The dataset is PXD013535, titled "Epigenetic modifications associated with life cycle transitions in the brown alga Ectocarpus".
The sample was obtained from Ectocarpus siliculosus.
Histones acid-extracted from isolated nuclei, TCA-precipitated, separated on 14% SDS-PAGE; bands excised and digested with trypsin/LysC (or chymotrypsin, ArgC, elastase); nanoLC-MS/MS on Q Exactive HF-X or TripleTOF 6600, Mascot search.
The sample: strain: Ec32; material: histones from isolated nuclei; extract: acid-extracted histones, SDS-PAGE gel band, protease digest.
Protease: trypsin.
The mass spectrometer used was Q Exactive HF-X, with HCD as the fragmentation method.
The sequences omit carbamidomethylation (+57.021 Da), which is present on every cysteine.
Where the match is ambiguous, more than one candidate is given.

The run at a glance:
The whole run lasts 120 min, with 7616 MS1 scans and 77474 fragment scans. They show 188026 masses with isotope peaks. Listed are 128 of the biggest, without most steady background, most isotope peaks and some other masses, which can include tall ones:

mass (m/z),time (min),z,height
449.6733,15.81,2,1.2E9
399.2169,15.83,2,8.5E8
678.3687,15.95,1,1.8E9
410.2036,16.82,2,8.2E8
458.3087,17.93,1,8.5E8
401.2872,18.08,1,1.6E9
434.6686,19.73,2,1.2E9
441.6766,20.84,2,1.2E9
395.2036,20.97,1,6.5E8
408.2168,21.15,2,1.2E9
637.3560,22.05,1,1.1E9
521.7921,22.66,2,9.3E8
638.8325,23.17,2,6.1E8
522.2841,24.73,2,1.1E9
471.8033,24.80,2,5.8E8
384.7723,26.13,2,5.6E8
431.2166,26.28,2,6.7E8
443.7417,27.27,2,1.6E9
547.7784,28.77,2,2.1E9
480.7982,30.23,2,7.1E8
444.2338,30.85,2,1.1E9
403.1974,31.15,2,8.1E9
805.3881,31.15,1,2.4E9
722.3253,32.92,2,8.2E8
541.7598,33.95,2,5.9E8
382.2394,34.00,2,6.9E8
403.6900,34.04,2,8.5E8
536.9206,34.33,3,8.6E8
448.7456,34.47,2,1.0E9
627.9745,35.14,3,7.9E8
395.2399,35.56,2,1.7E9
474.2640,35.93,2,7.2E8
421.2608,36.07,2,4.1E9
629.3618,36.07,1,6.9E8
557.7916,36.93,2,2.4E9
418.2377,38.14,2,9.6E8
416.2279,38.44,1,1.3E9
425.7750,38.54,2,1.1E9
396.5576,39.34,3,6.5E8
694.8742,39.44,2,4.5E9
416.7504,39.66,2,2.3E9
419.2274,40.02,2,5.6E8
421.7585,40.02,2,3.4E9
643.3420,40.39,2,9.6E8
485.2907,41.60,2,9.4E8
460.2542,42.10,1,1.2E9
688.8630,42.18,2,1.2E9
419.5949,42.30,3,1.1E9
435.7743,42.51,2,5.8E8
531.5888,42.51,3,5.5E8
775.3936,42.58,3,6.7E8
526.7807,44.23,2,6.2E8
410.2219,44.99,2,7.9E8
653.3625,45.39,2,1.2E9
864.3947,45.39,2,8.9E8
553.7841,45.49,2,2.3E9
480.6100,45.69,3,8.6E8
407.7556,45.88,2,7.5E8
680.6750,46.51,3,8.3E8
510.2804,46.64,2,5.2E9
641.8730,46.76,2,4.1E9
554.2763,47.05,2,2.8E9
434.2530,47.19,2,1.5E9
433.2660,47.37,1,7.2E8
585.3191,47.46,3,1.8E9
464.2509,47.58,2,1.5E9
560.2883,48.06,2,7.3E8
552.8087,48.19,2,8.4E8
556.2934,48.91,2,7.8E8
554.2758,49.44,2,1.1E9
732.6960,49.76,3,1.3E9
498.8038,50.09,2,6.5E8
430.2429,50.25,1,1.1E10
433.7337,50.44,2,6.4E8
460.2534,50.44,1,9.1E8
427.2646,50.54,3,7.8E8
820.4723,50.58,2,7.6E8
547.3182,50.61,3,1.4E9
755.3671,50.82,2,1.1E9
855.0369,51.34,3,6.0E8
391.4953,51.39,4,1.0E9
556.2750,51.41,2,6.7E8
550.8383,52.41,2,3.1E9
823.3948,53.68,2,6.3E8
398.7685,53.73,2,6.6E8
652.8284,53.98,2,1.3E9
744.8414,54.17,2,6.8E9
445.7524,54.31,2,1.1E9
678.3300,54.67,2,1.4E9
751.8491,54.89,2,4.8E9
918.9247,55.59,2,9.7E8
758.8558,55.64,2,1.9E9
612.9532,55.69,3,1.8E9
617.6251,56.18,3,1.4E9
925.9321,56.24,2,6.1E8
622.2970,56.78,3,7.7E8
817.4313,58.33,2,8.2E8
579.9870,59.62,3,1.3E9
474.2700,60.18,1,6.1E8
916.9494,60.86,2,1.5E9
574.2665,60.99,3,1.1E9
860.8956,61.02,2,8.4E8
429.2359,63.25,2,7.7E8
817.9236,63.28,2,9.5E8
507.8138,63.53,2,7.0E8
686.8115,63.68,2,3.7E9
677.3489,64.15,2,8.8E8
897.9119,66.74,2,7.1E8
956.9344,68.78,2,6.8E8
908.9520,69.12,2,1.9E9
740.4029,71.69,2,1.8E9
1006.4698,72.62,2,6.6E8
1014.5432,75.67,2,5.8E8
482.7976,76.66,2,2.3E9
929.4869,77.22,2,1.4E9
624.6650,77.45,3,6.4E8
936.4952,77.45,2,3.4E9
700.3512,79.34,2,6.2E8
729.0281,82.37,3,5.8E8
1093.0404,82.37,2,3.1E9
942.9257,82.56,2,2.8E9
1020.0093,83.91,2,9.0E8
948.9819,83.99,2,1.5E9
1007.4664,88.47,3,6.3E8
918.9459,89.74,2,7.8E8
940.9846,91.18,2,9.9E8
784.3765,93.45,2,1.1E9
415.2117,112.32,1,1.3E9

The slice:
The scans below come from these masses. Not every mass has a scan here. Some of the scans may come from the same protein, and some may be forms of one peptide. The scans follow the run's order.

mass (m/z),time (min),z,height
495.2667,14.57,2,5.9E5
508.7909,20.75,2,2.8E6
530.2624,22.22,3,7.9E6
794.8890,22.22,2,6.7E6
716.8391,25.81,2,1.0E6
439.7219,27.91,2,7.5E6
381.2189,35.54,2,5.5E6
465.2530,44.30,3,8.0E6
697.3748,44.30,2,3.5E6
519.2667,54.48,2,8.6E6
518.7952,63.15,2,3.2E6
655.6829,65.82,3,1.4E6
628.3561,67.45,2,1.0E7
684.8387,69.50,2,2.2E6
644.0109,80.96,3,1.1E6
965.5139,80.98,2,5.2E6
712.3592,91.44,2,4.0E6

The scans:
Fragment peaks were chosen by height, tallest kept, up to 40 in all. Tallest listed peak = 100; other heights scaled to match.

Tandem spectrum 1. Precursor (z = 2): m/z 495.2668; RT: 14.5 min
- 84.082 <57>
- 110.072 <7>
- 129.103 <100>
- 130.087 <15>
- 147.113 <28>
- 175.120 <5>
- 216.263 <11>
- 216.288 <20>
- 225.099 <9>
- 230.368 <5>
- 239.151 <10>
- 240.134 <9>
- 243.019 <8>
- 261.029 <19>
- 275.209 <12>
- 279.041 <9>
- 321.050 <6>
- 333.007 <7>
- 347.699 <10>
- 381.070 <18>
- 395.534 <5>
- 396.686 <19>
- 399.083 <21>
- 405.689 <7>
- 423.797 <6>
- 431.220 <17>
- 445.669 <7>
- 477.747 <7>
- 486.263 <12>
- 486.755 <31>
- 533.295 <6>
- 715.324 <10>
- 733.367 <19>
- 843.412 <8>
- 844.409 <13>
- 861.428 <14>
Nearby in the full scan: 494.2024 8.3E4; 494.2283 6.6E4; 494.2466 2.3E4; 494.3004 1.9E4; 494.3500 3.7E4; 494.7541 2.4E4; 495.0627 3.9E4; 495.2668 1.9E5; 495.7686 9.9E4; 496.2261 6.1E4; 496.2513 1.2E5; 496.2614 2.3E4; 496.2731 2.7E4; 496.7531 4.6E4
Top hit: KQAEEEKK
Reliability: 85%
Protein: ZNF598/HEL2 PAH domain-containing protein (Esi_0638_0005, D7G5E7)
Peak assignments: imm(K-NH3) = 84.082, y_1-H2O = 129.103, y_1-NH3 = 130.087, y_1 = 147.113, b_2-H2O = 239.151, b_2-NH3 = 240.134, y_2 = 275.209, y_7++ = 431.220, p-H2O++ = 486.263, p-NH3++ = 486.755, y_4 = 533.295, b_6 = 715.324, y_6 = 733.367, b_7 = 843.412, y_7-NH3 = 844.409, y_7 = 861.428

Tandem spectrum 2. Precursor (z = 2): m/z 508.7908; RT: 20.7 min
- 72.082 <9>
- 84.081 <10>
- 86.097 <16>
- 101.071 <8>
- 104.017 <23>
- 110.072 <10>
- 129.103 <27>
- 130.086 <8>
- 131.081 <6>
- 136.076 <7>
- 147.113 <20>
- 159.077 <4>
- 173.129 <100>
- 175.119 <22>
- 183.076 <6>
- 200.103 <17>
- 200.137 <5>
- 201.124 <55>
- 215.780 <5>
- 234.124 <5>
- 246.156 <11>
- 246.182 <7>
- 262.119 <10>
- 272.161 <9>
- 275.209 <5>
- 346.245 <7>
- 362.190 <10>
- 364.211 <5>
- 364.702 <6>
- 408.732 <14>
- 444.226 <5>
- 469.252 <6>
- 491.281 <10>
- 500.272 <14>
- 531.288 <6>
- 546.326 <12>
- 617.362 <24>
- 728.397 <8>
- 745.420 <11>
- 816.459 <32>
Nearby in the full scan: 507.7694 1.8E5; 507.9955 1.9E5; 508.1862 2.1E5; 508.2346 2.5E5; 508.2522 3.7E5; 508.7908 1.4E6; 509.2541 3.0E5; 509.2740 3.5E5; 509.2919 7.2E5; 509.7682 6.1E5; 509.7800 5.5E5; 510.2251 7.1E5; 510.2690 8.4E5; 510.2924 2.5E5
Top hit: SLAQAAEAKK
Reliability: 99%
Protein: ZNF598/HEL2 PAH domain-containing protein (Esi_0638_0005, D7G5E7)
Peak assignments: imm(K-NH3) = 84.081, imm(L/I) = 86.097, imm(Q) = 101.071, y_1-H2O = 129.103, y_1-NH3 = 130.086, y_1 = 147.113, a_2 = 173.129, internal-AQ = 200.103, b_2 = 201.124, b_3 = 272.161, y_2 = 275.209, y_3 = 346.245, y_7-H2O++ = 364.211, y_7-NH3++ = 364.702, y_8++ = 408.732, y_5 = 546.326, y_6 = 617.362, y_7-NH3 = 728.397, y_7 = 745.420, y_8 = 816.459

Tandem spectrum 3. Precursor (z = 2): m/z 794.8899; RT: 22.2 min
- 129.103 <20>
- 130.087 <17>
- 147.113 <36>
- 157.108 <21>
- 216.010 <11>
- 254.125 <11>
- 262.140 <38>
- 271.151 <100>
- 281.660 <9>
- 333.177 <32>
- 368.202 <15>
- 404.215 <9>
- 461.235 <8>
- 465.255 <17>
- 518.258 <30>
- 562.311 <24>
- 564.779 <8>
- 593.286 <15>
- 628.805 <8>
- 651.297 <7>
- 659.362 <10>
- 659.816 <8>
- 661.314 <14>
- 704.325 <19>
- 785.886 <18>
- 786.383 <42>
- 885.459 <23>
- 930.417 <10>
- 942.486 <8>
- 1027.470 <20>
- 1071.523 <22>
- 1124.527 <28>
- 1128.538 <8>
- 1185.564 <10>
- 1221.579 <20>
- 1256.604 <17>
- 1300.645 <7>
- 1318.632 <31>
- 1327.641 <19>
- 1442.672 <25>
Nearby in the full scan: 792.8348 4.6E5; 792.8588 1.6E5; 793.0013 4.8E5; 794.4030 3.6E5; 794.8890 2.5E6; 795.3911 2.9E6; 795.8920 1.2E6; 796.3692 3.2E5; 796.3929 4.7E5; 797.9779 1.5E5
Top hit: RNPPPPPEGEGGAADK
Reliability: 99%
Protein: ZNF598/HEL2 PAH domain-containing protein (Esi_0638_0005, D7G5E7)
Peak assignments: y_1-H2O = 129.103, y_1-NH3 = 130.087, y_1 = 147.113, b_2-NH3 = 254.125, y_2 = 262.140, b_2 = 271.151, y_3 = 333.177, b_3 = 368.202, y_4 = 404.215, y_5 = 461.235, b_4 = 465.255, y_6 = 518.258, b_5 = 562.311, b_11++ = 564.779, b_12++ = 593.286, b_13++ = 628.805, b_6 = 659.362, y_14++ = 659.816, y_8 = 704.325, p-H2O++ = 785.886, p-NH3++ = 786.383, b_8 = 885.459, y_10 = 930.417, b_9 = 942.486, y_11 = 1027.470, b_10 = 1071.523, y_12 = 1124.527, b_11 = 1128.538, b_12 = 1185.564, y_13 = 1221.579, b_13 = 1256.604, y_14 = 1318.632, b_14 = 1327.641, b_15 = 1442.672

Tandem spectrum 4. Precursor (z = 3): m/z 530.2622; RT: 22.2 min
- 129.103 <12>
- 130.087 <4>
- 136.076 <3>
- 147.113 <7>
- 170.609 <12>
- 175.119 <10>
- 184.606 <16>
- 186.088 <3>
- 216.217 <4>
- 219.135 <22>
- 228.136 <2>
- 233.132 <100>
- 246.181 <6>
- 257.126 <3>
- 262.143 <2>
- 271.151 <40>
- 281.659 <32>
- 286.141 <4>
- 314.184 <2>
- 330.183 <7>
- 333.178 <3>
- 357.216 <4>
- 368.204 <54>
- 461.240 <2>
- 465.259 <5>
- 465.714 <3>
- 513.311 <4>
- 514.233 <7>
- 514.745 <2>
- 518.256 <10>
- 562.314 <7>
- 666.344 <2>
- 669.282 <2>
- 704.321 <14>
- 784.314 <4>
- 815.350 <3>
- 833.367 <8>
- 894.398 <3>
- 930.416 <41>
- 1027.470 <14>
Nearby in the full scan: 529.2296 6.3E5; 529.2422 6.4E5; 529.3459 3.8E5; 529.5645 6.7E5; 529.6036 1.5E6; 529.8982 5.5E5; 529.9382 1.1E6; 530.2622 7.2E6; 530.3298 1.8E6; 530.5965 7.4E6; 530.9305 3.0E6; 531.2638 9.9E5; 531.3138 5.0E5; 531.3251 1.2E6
The same neutral mass as scan 3, in a different charge state and at about the same time. The peaks in common include that scan's y_1, y_2, y_3, y_5, y_6, y_8, y_10 and y_11.
Top hit: RNPPPPPEGEGGAADK
Reliability: 99%
Protein: ZNF598/HEL2 PAH domain-containing protein (Esi_0638_0005, D7G5E7)
Peak assignments: y_1-H2O = 129.103, y_1-NH3 = 130.087, y_1 = 147.113, b_3++ = 184.606, internal-GGA = 186.088, b_4++ = 233.132, internal-GGAA = 257.126, y_2 = 262.143, b_2 = 271.151, b_5++ = 281.659, b_6++ = 330.183, y_3 = 333.178, b_3 = 368.204, y_5 = 461.240, b_4 = 465.259, y_10++ = 465.714, y_11++ = 514.233, y_6 = 518.256, b_5 = 562.314, y_8 = 704.321, y_9-H2O = 815.350, y_9 = 833.367, y_10 = 930.416, y_11 = 1027.470

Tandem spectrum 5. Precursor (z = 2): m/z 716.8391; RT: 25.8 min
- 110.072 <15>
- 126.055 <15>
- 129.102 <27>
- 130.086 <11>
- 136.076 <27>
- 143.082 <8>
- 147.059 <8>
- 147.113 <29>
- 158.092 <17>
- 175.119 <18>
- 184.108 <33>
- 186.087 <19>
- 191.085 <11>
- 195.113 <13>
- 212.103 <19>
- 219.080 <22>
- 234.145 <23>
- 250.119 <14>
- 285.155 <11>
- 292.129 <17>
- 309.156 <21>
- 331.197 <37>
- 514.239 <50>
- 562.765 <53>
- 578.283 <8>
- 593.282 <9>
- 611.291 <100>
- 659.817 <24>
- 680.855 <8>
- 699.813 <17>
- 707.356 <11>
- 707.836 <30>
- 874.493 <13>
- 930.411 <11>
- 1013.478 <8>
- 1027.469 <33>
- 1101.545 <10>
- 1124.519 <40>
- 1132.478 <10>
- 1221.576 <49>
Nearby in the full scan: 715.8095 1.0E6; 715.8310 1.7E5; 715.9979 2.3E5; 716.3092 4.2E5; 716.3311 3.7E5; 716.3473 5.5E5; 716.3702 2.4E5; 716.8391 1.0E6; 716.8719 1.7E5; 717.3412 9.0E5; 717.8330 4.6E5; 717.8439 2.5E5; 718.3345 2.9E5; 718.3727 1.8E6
Relative to scan 4, this peptide measures about 156.10 Da lighter. Recurring here: that scan's y_1, y_10, y_11 and y_11++. Shifted by that mass: scan 4's b_3 to 212.103 (b_2 here), b_4 to 309.156 (b_3 here).
Top hit: NPPPPPEGEGGAADK
Reliability: 90%
Protein: ZNF598/HEL2 PAH domain-containing protein (Esi_0638_0005, D7G5E7)
Peak assignments: y_1-H2O = 129.102, y_1-NH3 = 130.086, internal-AA = 143.082, y_1 = 147.113, a_2 = 184.108, internal-GGA = 186.087, internal-PP = 195.113, b_2 = 212.103, b_3-NH3 = 292.129, b_3 = 309.156, y_11++ = 514.239, y_12++ = 562.765, y_13++ = 611.291, y_14++ = 659.817, p-H2O++ = 707.836, y_10 = 930.411, y_11 = 1027.469, y_12 = 1124.519, y_13 = 1221.576

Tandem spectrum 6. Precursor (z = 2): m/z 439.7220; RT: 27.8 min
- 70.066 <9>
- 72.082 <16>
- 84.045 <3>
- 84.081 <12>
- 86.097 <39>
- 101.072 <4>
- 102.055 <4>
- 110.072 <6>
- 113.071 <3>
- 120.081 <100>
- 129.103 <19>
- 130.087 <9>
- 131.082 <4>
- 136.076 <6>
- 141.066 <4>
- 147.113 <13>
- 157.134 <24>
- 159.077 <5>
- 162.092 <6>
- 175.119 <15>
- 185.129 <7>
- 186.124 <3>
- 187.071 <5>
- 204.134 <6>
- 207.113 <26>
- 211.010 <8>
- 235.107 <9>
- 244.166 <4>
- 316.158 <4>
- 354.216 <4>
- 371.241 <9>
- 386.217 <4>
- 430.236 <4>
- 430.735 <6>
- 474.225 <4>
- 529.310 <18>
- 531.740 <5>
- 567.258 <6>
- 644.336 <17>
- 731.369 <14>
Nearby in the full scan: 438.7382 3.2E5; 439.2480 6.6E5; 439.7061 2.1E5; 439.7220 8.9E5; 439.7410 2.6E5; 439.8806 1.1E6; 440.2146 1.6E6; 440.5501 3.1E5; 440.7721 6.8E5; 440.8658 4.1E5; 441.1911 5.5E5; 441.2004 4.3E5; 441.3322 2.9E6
Top hit: FSDGTPVR
Reliability: 99%
Protein: LL-diaminopimelate aminotransferase diaminopimelate aminotransferase (DAPAT, D7FJC6)
Peak assignments: imm(P) = 70.066, imm(V) = 72.082, imm(F) = 120.081, internal-GT-CO = 131.082, internal-GT-H2O = 141.066, internal-GT = 159.077, y_1 = 175.119, a_2 = 207.113, b_2 = 235.107, y_3-NH3 = 354.216, y_3 = 371.241, y_5 = 529.310, y_6 = 644.336, y_7 = 731.369

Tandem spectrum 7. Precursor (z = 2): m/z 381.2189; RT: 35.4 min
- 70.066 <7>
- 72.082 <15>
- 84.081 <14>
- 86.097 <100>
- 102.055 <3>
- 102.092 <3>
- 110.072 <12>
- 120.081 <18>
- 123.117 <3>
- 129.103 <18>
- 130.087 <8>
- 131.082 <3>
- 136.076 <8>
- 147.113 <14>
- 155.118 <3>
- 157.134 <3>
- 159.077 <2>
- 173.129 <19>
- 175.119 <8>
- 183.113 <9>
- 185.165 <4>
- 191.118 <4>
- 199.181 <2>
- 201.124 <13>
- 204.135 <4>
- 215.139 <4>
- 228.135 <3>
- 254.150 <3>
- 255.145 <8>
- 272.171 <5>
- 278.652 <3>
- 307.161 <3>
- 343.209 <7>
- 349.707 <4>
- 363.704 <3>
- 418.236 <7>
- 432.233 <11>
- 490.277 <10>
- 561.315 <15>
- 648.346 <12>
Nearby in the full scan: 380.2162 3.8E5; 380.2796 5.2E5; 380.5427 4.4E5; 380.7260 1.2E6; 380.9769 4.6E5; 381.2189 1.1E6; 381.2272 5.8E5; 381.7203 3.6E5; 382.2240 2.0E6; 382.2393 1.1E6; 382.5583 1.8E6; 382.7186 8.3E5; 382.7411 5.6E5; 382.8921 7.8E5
Top hit: LSAFAPR
Reliability: 99%
Protein: LL-diaminopimelate aminotransferase diaminopimelate aminotransferase (DAPAT, D7FJC6)
Peak assignments: imm(P) = 70.066, imm(L/I) = 86.097, imm(F) = 120.081, internal-SA-CO = 131.082, internal-SA = 159.077, a_2 = 173.129, y_1 = 175.119, b_2-H2O = 183.113, b_2 = 201.124, b_3-H2O = 254.150, y_2-NH3 = 255.145, y_2 = 272.171, y_3 = 343.209, y_4 = 490.277, y_5 = 561.315, y_6 = 648.346

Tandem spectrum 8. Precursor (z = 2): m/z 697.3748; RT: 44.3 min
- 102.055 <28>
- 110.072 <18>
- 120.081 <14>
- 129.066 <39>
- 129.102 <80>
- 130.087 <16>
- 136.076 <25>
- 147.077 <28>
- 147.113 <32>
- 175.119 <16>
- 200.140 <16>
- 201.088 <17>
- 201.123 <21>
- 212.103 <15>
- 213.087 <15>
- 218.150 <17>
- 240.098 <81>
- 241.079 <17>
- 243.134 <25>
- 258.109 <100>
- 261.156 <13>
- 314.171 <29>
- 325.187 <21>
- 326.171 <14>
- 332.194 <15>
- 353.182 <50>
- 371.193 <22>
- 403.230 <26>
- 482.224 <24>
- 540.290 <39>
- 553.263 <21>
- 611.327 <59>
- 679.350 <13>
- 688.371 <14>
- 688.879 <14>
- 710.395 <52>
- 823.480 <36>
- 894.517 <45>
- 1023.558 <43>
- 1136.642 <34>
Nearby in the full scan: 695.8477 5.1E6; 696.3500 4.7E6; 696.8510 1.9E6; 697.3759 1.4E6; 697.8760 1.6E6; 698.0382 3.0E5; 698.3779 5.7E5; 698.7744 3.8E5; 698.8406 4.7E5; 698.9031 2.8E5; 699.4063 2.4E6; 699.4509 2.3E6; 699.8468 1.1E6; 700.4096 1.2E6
Top hit: EQLEALVAHANAK
Reliability: 99%
Protein: LL-diaminopimelate aminotransferase diaminopimelate aminotransferase (DAPAT, D7FJC6)
Peak assignments: a_1 = 102.055, imm(H) = 110.072, y_1-H2O = 129.102, y_1-NH3 = 130.087, y_1 = 147.113, y_2-H2O = 200.140, internal-EA = 201.088, y_2-NH3 = 201.123, y_2 = 218.150, b_2-H2O = 240.098, b_2-NH3 = 241.079, internal-LE = 243.134, b_2 = 258.109, internal-LEA = 314.171, y_3 = 332.194, b_3-H2O = 353.182, b_3 = 371.193, y_4 = 403.230, b_4-H2O = 482.224, y_5 = 540.290, b_5-H2O = 553.263, y_6 = 611.327, p-H2O++ = 688.371, p-H2O++ isotope = 688.879, y_7 = 710.395, y_8 = 823.480, y_9 = 894.517, y_10 = 1023.558, y_11 = 1136.642

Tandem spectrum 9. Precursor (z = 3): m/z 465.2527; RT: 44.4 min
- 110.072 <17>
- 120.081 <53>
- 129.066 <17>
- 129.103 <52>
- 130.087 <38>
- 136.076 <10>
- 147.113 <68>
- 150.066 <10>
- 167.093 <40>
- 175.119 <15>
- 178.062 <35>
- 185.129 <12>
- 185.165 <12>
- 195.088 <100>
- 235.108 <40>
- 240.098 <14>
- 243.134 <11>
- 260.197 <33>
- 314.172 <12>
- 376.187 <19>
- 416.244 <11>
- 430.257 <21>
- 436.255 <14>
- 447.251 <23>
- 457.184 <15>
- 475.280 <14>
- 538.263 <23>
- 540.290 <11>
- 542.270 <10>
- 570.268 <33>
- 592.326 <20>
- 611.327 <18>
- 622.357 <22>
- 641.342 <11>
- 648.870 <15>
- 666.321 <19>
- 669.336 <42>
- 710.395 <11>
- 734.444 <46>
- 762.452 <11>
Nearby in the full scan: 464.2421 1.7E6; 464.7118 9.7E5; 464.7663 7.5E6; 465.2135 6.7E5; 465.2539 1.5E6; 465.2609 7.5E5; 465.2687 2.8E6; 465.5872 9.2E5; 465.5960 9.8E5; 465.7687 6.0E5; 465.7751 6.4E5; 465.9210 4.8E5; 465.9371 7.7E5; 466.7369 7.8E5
Same neutral mass as scan 8, in a different charge state and at about the same time. Shared peaks include scan 8's y_1, y_5, y_6 and y_7.
Top hit: EQLEALVAHANAK
Reliability: 90%
Protein: LL-diaminopimelate aminotransferase diaminopimelate aminotransferase (DAPAT, D7FJC6)
Peak assignments: imm(H) = 110.072, y_1-H2O = 129.103, y_1-NH3 = 130.087, y_1 = 147.113, b_2-H2O = 240.098, y_5 = 540.290, y_6 = 611.327, y_7 = 710.395

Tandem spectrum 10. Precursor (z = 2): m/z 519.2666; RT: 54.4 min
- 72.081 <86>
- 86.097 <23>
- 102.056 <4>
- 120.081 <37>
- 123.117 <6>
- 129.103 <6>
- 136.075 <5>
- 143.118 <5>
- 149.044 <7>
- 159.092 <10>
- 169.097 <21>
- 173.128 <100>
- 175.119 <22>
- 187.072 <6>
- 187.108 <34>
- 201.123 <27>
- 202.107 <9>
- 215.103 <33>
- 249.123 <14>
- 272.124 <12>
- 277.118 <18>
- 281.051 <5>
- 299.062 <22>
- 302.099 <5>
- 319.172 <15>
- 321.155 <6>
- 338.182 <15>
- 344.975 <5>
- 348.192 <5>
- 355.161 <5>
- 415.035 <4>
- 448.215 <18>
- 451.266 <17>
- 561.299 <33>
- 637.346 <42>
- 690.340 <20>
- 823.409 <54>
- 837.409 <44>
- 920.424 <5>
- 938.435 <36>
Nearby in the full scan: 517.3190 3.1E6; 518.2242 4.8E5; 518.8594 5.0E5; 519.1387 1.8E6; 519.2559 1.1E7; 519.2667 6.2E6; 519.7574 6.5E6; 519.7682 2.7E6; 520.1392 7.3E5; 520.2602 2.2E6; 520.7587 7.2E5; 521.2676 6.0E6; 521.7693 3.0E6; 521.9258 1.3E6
Top hit: SIFEIEGSR
Reliability: 99%
Protein: LL-diaminopimelate aminotransferase diaminopimelate aminotransferase (DAPAT, D7FJC6)
Peak assignments: imm(L/I) = 86.097, imm(E) = 102.056, imm(F) = 120.081, a_2 = 173.128, y_1 = 175.119, internal-EG = 187.072, b_2 = 201.123, internal-FE-CO = 249.123, internal-FE = 277.118, y_3 = 319.172, b_3 = 348.192, y_4 = 448.215, y_5 = 561.299, y_6 = 690.340, y_7 = 837.409

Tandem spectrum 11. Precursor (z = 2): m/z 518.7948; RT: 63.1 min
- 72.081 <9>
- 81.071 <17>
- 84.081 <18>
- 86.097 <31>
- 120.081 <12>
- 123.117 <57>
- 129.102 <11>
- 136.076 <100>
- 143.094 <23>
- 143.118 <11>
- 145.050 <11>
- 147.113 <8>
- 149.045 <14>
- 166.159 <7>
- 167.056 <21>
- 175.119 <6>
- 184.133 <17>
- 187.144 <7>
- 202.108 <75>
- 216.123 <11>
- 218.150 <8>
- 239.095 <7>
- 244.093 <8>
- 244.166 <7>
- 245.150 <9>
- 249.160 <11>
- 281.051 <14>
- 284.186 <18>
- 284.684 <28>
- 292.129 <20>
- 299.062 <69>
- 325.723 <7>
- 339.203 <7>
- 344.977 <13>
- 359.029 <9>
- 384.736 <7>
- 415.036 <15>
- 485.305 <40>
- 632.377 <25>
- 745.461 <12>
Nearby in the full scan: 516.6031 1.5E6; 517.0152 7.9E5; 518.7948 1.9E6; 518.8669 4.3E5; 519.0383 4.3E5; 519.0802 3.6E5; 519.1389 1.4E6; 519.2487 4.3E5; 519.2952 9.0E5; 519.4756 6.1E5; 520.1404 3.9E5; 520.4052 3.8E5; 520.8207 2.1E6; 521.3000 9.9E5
Top hit: AGYLFPGIAK
Reliability: 99%
Protein: LL-diaminopimelate aminotransferase diaminopimelate aminotransferase (DAPAT, D7FJC6)
Peak assignments: imm(K-NH3) = 84.081, imm(L/I) = 86.097, imm(F) = 120.081, y_1-H2O = 129.102, imm(Y) = 136.076, y_1 = 147.113, y_2 = 218.150, b_3 = 292.129, internal-PGIA = 339.203, y_5 = 485.305, y_6 = 632.377, y_7 = 745.461

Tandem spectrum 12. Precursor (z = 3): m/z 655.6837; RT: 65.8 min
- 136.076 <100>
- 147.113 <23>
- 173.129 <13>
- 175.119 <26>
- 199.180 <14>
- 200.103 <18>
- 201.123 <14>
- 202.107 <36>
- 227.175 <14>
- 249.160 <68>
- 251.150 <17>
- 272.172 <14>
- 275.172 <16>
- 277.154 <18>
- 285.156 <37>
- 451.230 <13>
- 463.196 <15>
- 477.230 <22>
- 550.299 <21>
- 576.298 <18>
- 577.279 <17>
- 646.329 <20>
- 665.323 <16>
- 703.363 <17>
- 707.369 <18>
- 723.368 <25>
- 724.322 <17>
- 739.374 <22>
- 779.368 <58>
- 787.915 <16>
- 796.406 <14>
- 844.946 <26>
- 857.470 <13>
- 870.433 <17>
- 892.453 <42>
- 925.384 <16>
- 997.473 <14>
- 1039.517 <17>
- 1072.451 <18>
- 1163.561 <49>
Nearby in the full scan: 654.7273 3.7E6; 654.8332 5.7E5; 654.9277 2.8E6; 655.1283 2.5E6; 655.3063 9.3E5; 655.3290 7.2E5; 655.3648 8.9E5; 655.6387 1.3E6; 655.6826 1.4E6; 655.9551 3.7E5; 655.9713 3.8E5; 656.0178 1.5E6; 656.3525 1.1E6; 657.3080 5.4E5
Top hit: LYNGLIKPDEVFVSDGAK
Reliability: 99%
Protein: LL-diaminopimelate aminotransferase diaminopimelate aminotransferase (DAPAT, D7FJC6)
Peak assignments: imm(Y) = 136.076, y_1 = 147.113, internal-LI-CO = 199.180, y_2-NH3 = 201.123, internal-LI = 227.175, a_2 = 249.160, y_3 = 275.172, b_2 = 277.154, internal-NGL = 285.156, y_5 = 477.230, y_6 = 576.298, y_12++ = 646.329, y_7 = 723.368, y_16++ = 844.946, y_11 = 1163.561

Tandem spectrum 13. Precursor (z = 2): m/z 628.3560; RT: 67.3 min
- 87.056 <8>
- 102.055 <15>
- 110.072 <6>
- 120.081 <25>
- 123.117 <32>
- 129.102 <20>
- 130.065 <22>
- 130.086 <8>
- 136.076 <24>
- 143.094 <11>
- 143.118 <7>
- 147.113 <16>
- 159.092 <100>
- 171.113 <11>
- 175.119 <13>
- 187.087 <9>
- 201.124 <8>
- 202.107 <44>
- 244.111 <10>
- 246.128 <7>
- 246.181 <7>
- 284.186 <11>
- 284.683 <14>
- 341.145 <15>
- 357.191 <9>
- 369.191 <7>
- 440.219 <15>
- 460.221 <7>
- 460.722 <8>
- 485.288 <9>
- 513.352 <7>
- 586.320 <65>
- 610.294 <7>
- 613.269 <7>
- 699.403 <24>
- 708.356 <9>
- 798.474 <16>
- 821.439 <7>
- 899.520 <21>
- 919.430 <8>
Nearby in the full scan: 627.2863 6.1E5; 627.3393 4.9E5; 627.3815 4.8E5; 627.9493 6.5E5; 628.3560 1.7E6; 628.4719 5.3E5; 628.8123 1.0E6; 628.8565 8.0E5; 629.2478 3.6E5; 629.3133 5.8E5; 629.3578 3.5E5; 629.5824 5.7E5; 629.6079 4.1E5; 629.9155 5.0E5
Top hit: LGWTVIPNEVK
Reliability: 99%
Protein: LL-diaminopimelate aminotransferase diaminopimelate aminotransferase (DAPAT, D7FJC6)
Peak assignments: imm(N) = 87.056, imm(E) = 102.055, y_1-H2O = 129.102, y_1-NH3 = 130.086, a_2 = 143.118, y_1 = 147.113, imm(W) = 159.092, b_2 = 171.113, internal-TV = 201.124, internal-GW = 244.111, y_2 = 246.181, internal-PNE = 341.145, b_3 = 357.191, y_5 = 586.320, y_6 = 699.403, y_7 = 798.474, y_8 = 899.520

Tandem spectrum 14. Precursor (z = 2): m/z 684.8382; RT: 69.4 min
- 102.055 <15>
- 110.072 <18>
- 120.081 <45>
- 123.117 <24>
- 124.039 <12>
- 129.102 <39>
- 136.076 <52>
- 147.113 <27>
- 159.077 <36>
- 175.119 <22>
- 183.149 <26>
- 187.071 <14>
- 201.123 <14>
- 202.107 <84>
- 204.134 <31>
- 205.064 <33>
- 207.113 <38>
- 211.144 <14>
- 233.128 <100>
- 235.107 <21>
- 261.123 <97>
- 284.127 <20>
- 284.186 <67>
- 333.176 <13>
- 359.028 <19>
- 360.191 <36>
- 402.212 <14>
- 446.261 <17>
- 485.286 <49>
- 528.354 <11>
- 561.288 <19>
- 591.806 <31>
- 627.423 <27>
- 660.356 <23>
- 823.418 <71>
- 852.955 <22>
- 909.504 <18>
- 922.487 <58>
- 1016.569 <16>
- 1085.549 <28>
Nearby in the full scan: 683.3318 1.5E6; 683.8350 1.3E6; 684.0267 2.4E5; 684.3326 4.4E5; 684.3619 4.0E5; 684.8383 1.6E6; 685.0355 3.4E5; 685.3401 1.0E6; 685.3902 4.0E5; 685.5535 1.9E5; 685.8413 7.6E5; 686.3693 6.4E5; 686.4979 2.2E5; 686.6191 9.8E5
Top hit: DAPYVYVDLEGK
Reliability: 99%
Protein: LL-diaminopimelate aminotransferase diaminopimelate aminotransferase (DAPAT, D7FJC6)
Peak assignments: imm(E) = 102.055, y_1-H2O = 129.102, imm(Y) = 136.076, y_1 = 147.113, a_2 = 159.077, b_2 = 187.071, y_2 = 204.134, b_3 = 284.127, y_3 = 333.176, internal-PYV = 360.191, y_4 = 446.261, y_5 = 561.288, y_10++ = 591.806, y_6 = 660.356, y_7 = 823.418, y_8 = 922.487, y_9 = 1085.549

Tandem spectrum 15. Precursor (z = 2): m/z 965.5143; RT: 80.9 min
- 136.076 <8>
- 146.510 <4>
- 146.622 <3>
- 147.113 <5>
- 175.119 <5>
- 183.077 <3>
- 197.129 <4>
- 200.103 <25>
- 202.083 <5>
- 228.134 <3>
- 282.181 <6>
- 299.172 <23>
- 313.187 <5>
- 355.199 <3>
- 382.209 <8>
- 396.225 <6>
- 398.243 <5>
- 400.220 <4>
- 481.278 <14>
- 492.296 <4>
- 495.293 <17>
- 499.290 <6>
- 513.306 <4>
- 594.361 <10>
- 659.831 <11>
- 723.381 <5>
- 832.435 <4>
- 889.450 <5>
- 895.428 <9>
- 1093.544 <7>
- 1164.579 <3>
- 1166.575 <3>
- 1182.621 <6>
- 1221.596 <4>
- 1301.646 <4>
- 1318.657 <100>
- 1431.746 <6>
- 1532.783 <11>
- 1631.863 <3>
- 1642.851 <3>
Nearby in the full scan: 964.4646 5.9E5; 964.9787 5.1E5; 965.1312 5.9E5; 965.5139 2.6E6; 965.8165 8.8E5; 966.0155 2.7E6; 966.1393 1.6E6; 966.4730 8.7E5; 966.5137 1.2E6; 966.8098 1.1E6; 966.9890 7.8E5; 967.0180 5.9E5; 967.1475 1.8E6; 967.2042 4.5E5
Top hit: AQVVTIPGAGFGPGGEGFLR
Reliability: 99%
Protein: LL-diaminopimelate aminotransferase diaminopimelate aminotransferase (DAPAT, D7FJC6)
Peak assignments: y_1 = 175.119, b_2-NH3 = 183.077, b_2 = 200.103, internal-QV = 228.134, b_3 = 299.172, b_4 = 398.243, b_5-H2O = 481.278, y_4 = 492.296, b_5 = 499.290, b_6-H2O = 594.361, y_14++ = 659.831, y_8 = 832.435, y_9 = 889.450, y_11 = 1093.544, y_12 = 1164.579, y_13 = 1221.596, y_14-NH3 = 1301.646, y_14 = 1318.657, y_15 = 1431.746, y_16 = 1532.783, y_17 = 1631.863, b_18 = 1642.851

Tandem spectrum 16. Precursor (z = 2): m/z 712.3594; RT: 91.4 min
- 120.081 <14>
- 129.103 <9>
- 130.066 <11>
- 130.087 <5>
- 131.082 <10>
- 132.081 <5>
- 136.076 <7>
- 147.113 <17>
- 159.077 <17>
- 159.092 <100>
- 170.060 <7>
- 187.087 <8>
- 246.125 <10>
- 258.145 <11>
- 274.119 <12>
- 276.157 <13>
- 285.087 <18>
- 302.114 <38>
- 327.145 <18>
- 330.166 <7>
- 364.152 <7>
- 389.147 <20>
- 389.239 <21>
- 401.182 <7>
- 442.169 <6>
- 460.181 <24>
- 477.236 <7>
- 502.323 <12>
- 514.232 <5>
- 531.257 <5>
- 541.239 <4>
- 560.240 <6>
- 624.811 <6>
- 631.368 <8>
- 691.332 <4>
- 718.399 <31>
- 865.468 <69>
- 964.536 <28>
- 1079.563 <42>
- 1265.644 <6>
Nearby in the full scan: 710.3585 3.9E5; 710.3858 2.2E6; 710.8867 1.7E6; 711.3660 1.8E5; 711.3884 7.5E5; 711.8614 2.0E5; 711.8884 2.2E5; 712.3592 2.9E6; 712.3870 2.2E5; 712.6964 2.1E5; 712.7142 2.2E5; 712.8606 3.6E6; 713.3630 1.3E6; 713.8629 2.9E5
Top hit: ASWDVFSEILEK
Reliability: 99%
Protein: LL-diaminopimelate aminotransferase diaminopimelate aminotransferase (DAPAT, D7FJC6)
Peak assignments: imm(F) = 120.081, y_1-H2O = 129.103, y_1-NH3 = 130.087, a_2 = 131.082, y_1 = 147.113, b_2 = 159.077, imm(W) = 159.092, internal-SW-CO = 246.125, y_2-H2O = 258.145, internal-SW = 274.119, y_2 = 276.157, internal-WD = 302.114, b_3-H2O = 327.145, internal-SEI = 330.166, internal-FSE = 364.152, internal-SWD = 389.147, y_3 = 389.239, internal-WDV = 401.182, b_4-H2O = 442.169, b_4 = 460.181, internal-FSEI = 477.236, y_4 = 502.323, b_5-H2O = 541.239, y_10-NH3++ = 624.811, y_5 = 631.368, y_6 = 718.399, y_7 = 865.468, y_8 = 964.536, y_9 = 1079.563, y_10 = 1265.644

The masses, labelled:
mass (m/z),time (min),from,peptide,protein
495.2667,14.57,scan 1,KQAEEEKK,ZNF598/HEL2 PAH domain-containing protein (D7G5E7)
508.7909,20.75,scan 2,SLAQAAEAKK,ZNF598/HEL2 PAH domain-containing protein (D7G5E7)
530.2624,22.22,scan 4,RNPPPPPEGEGGAADK,ZNF598/HEL2 PAH domain-containing protein (D7G5E7)
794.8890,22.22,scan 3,RNPPPPPEGEGGAADK,ZNF598/HEL2 PAH domain-containing protein (D7G5E7)
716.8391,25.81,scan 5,NPPPPPEGEGGAADK,ZNF598/HEL2 PAH domain-containing protein (D7G5E7)
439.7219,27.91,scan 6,FSDGTPVR,DAPAT
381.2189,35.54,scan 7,LSAFAPR,DAPAT
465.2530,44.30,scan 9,EQLEALVAHANAK,DAPAT
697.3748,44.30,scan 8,EQLEALVAHANAK,DAPAT
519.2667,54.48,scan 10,SIFEIEGSR,DAPAT
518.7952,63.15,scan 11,AGYLFPGIAK,DAPAT
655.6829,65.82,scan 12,LYNGLIKPDEVFVSDGAK,DAPAT
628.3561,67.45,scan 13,LGWTVIPNEVK,DAPAT
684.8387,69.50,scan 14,DAPYVYVDLEGK,DAPAT
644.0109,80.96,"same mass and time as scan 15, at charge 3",AQVVTIPGAGFGPGGEGFLR,DAPAT
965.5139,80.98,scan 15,AQVVTIPGAGFGPGGEGFLR,DAPAT
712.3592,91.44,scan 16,ASWDVFSEILEK,DAPAT

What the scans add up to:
- Scans 1, 2, 3, 4 and 5: 4 peptides of ZNF598/HEL2 PAH domain-containing protein (Esi_0638_0005, D7G5E7). These scans cover residues 76-108 of its 1003 residues.
- Scans 6, 7, 8, 9, 10, 11, 12, 13, 14, 15 and 16: 10 peptides of LL-diaminopimelate aminotransferase diaminopimelate aminotransferase (DAPAT, D7FJC6). These scans cover residues 76-85, 153-170, 259-271, 293-301, 321-339 and 403-453 of its 468 residues.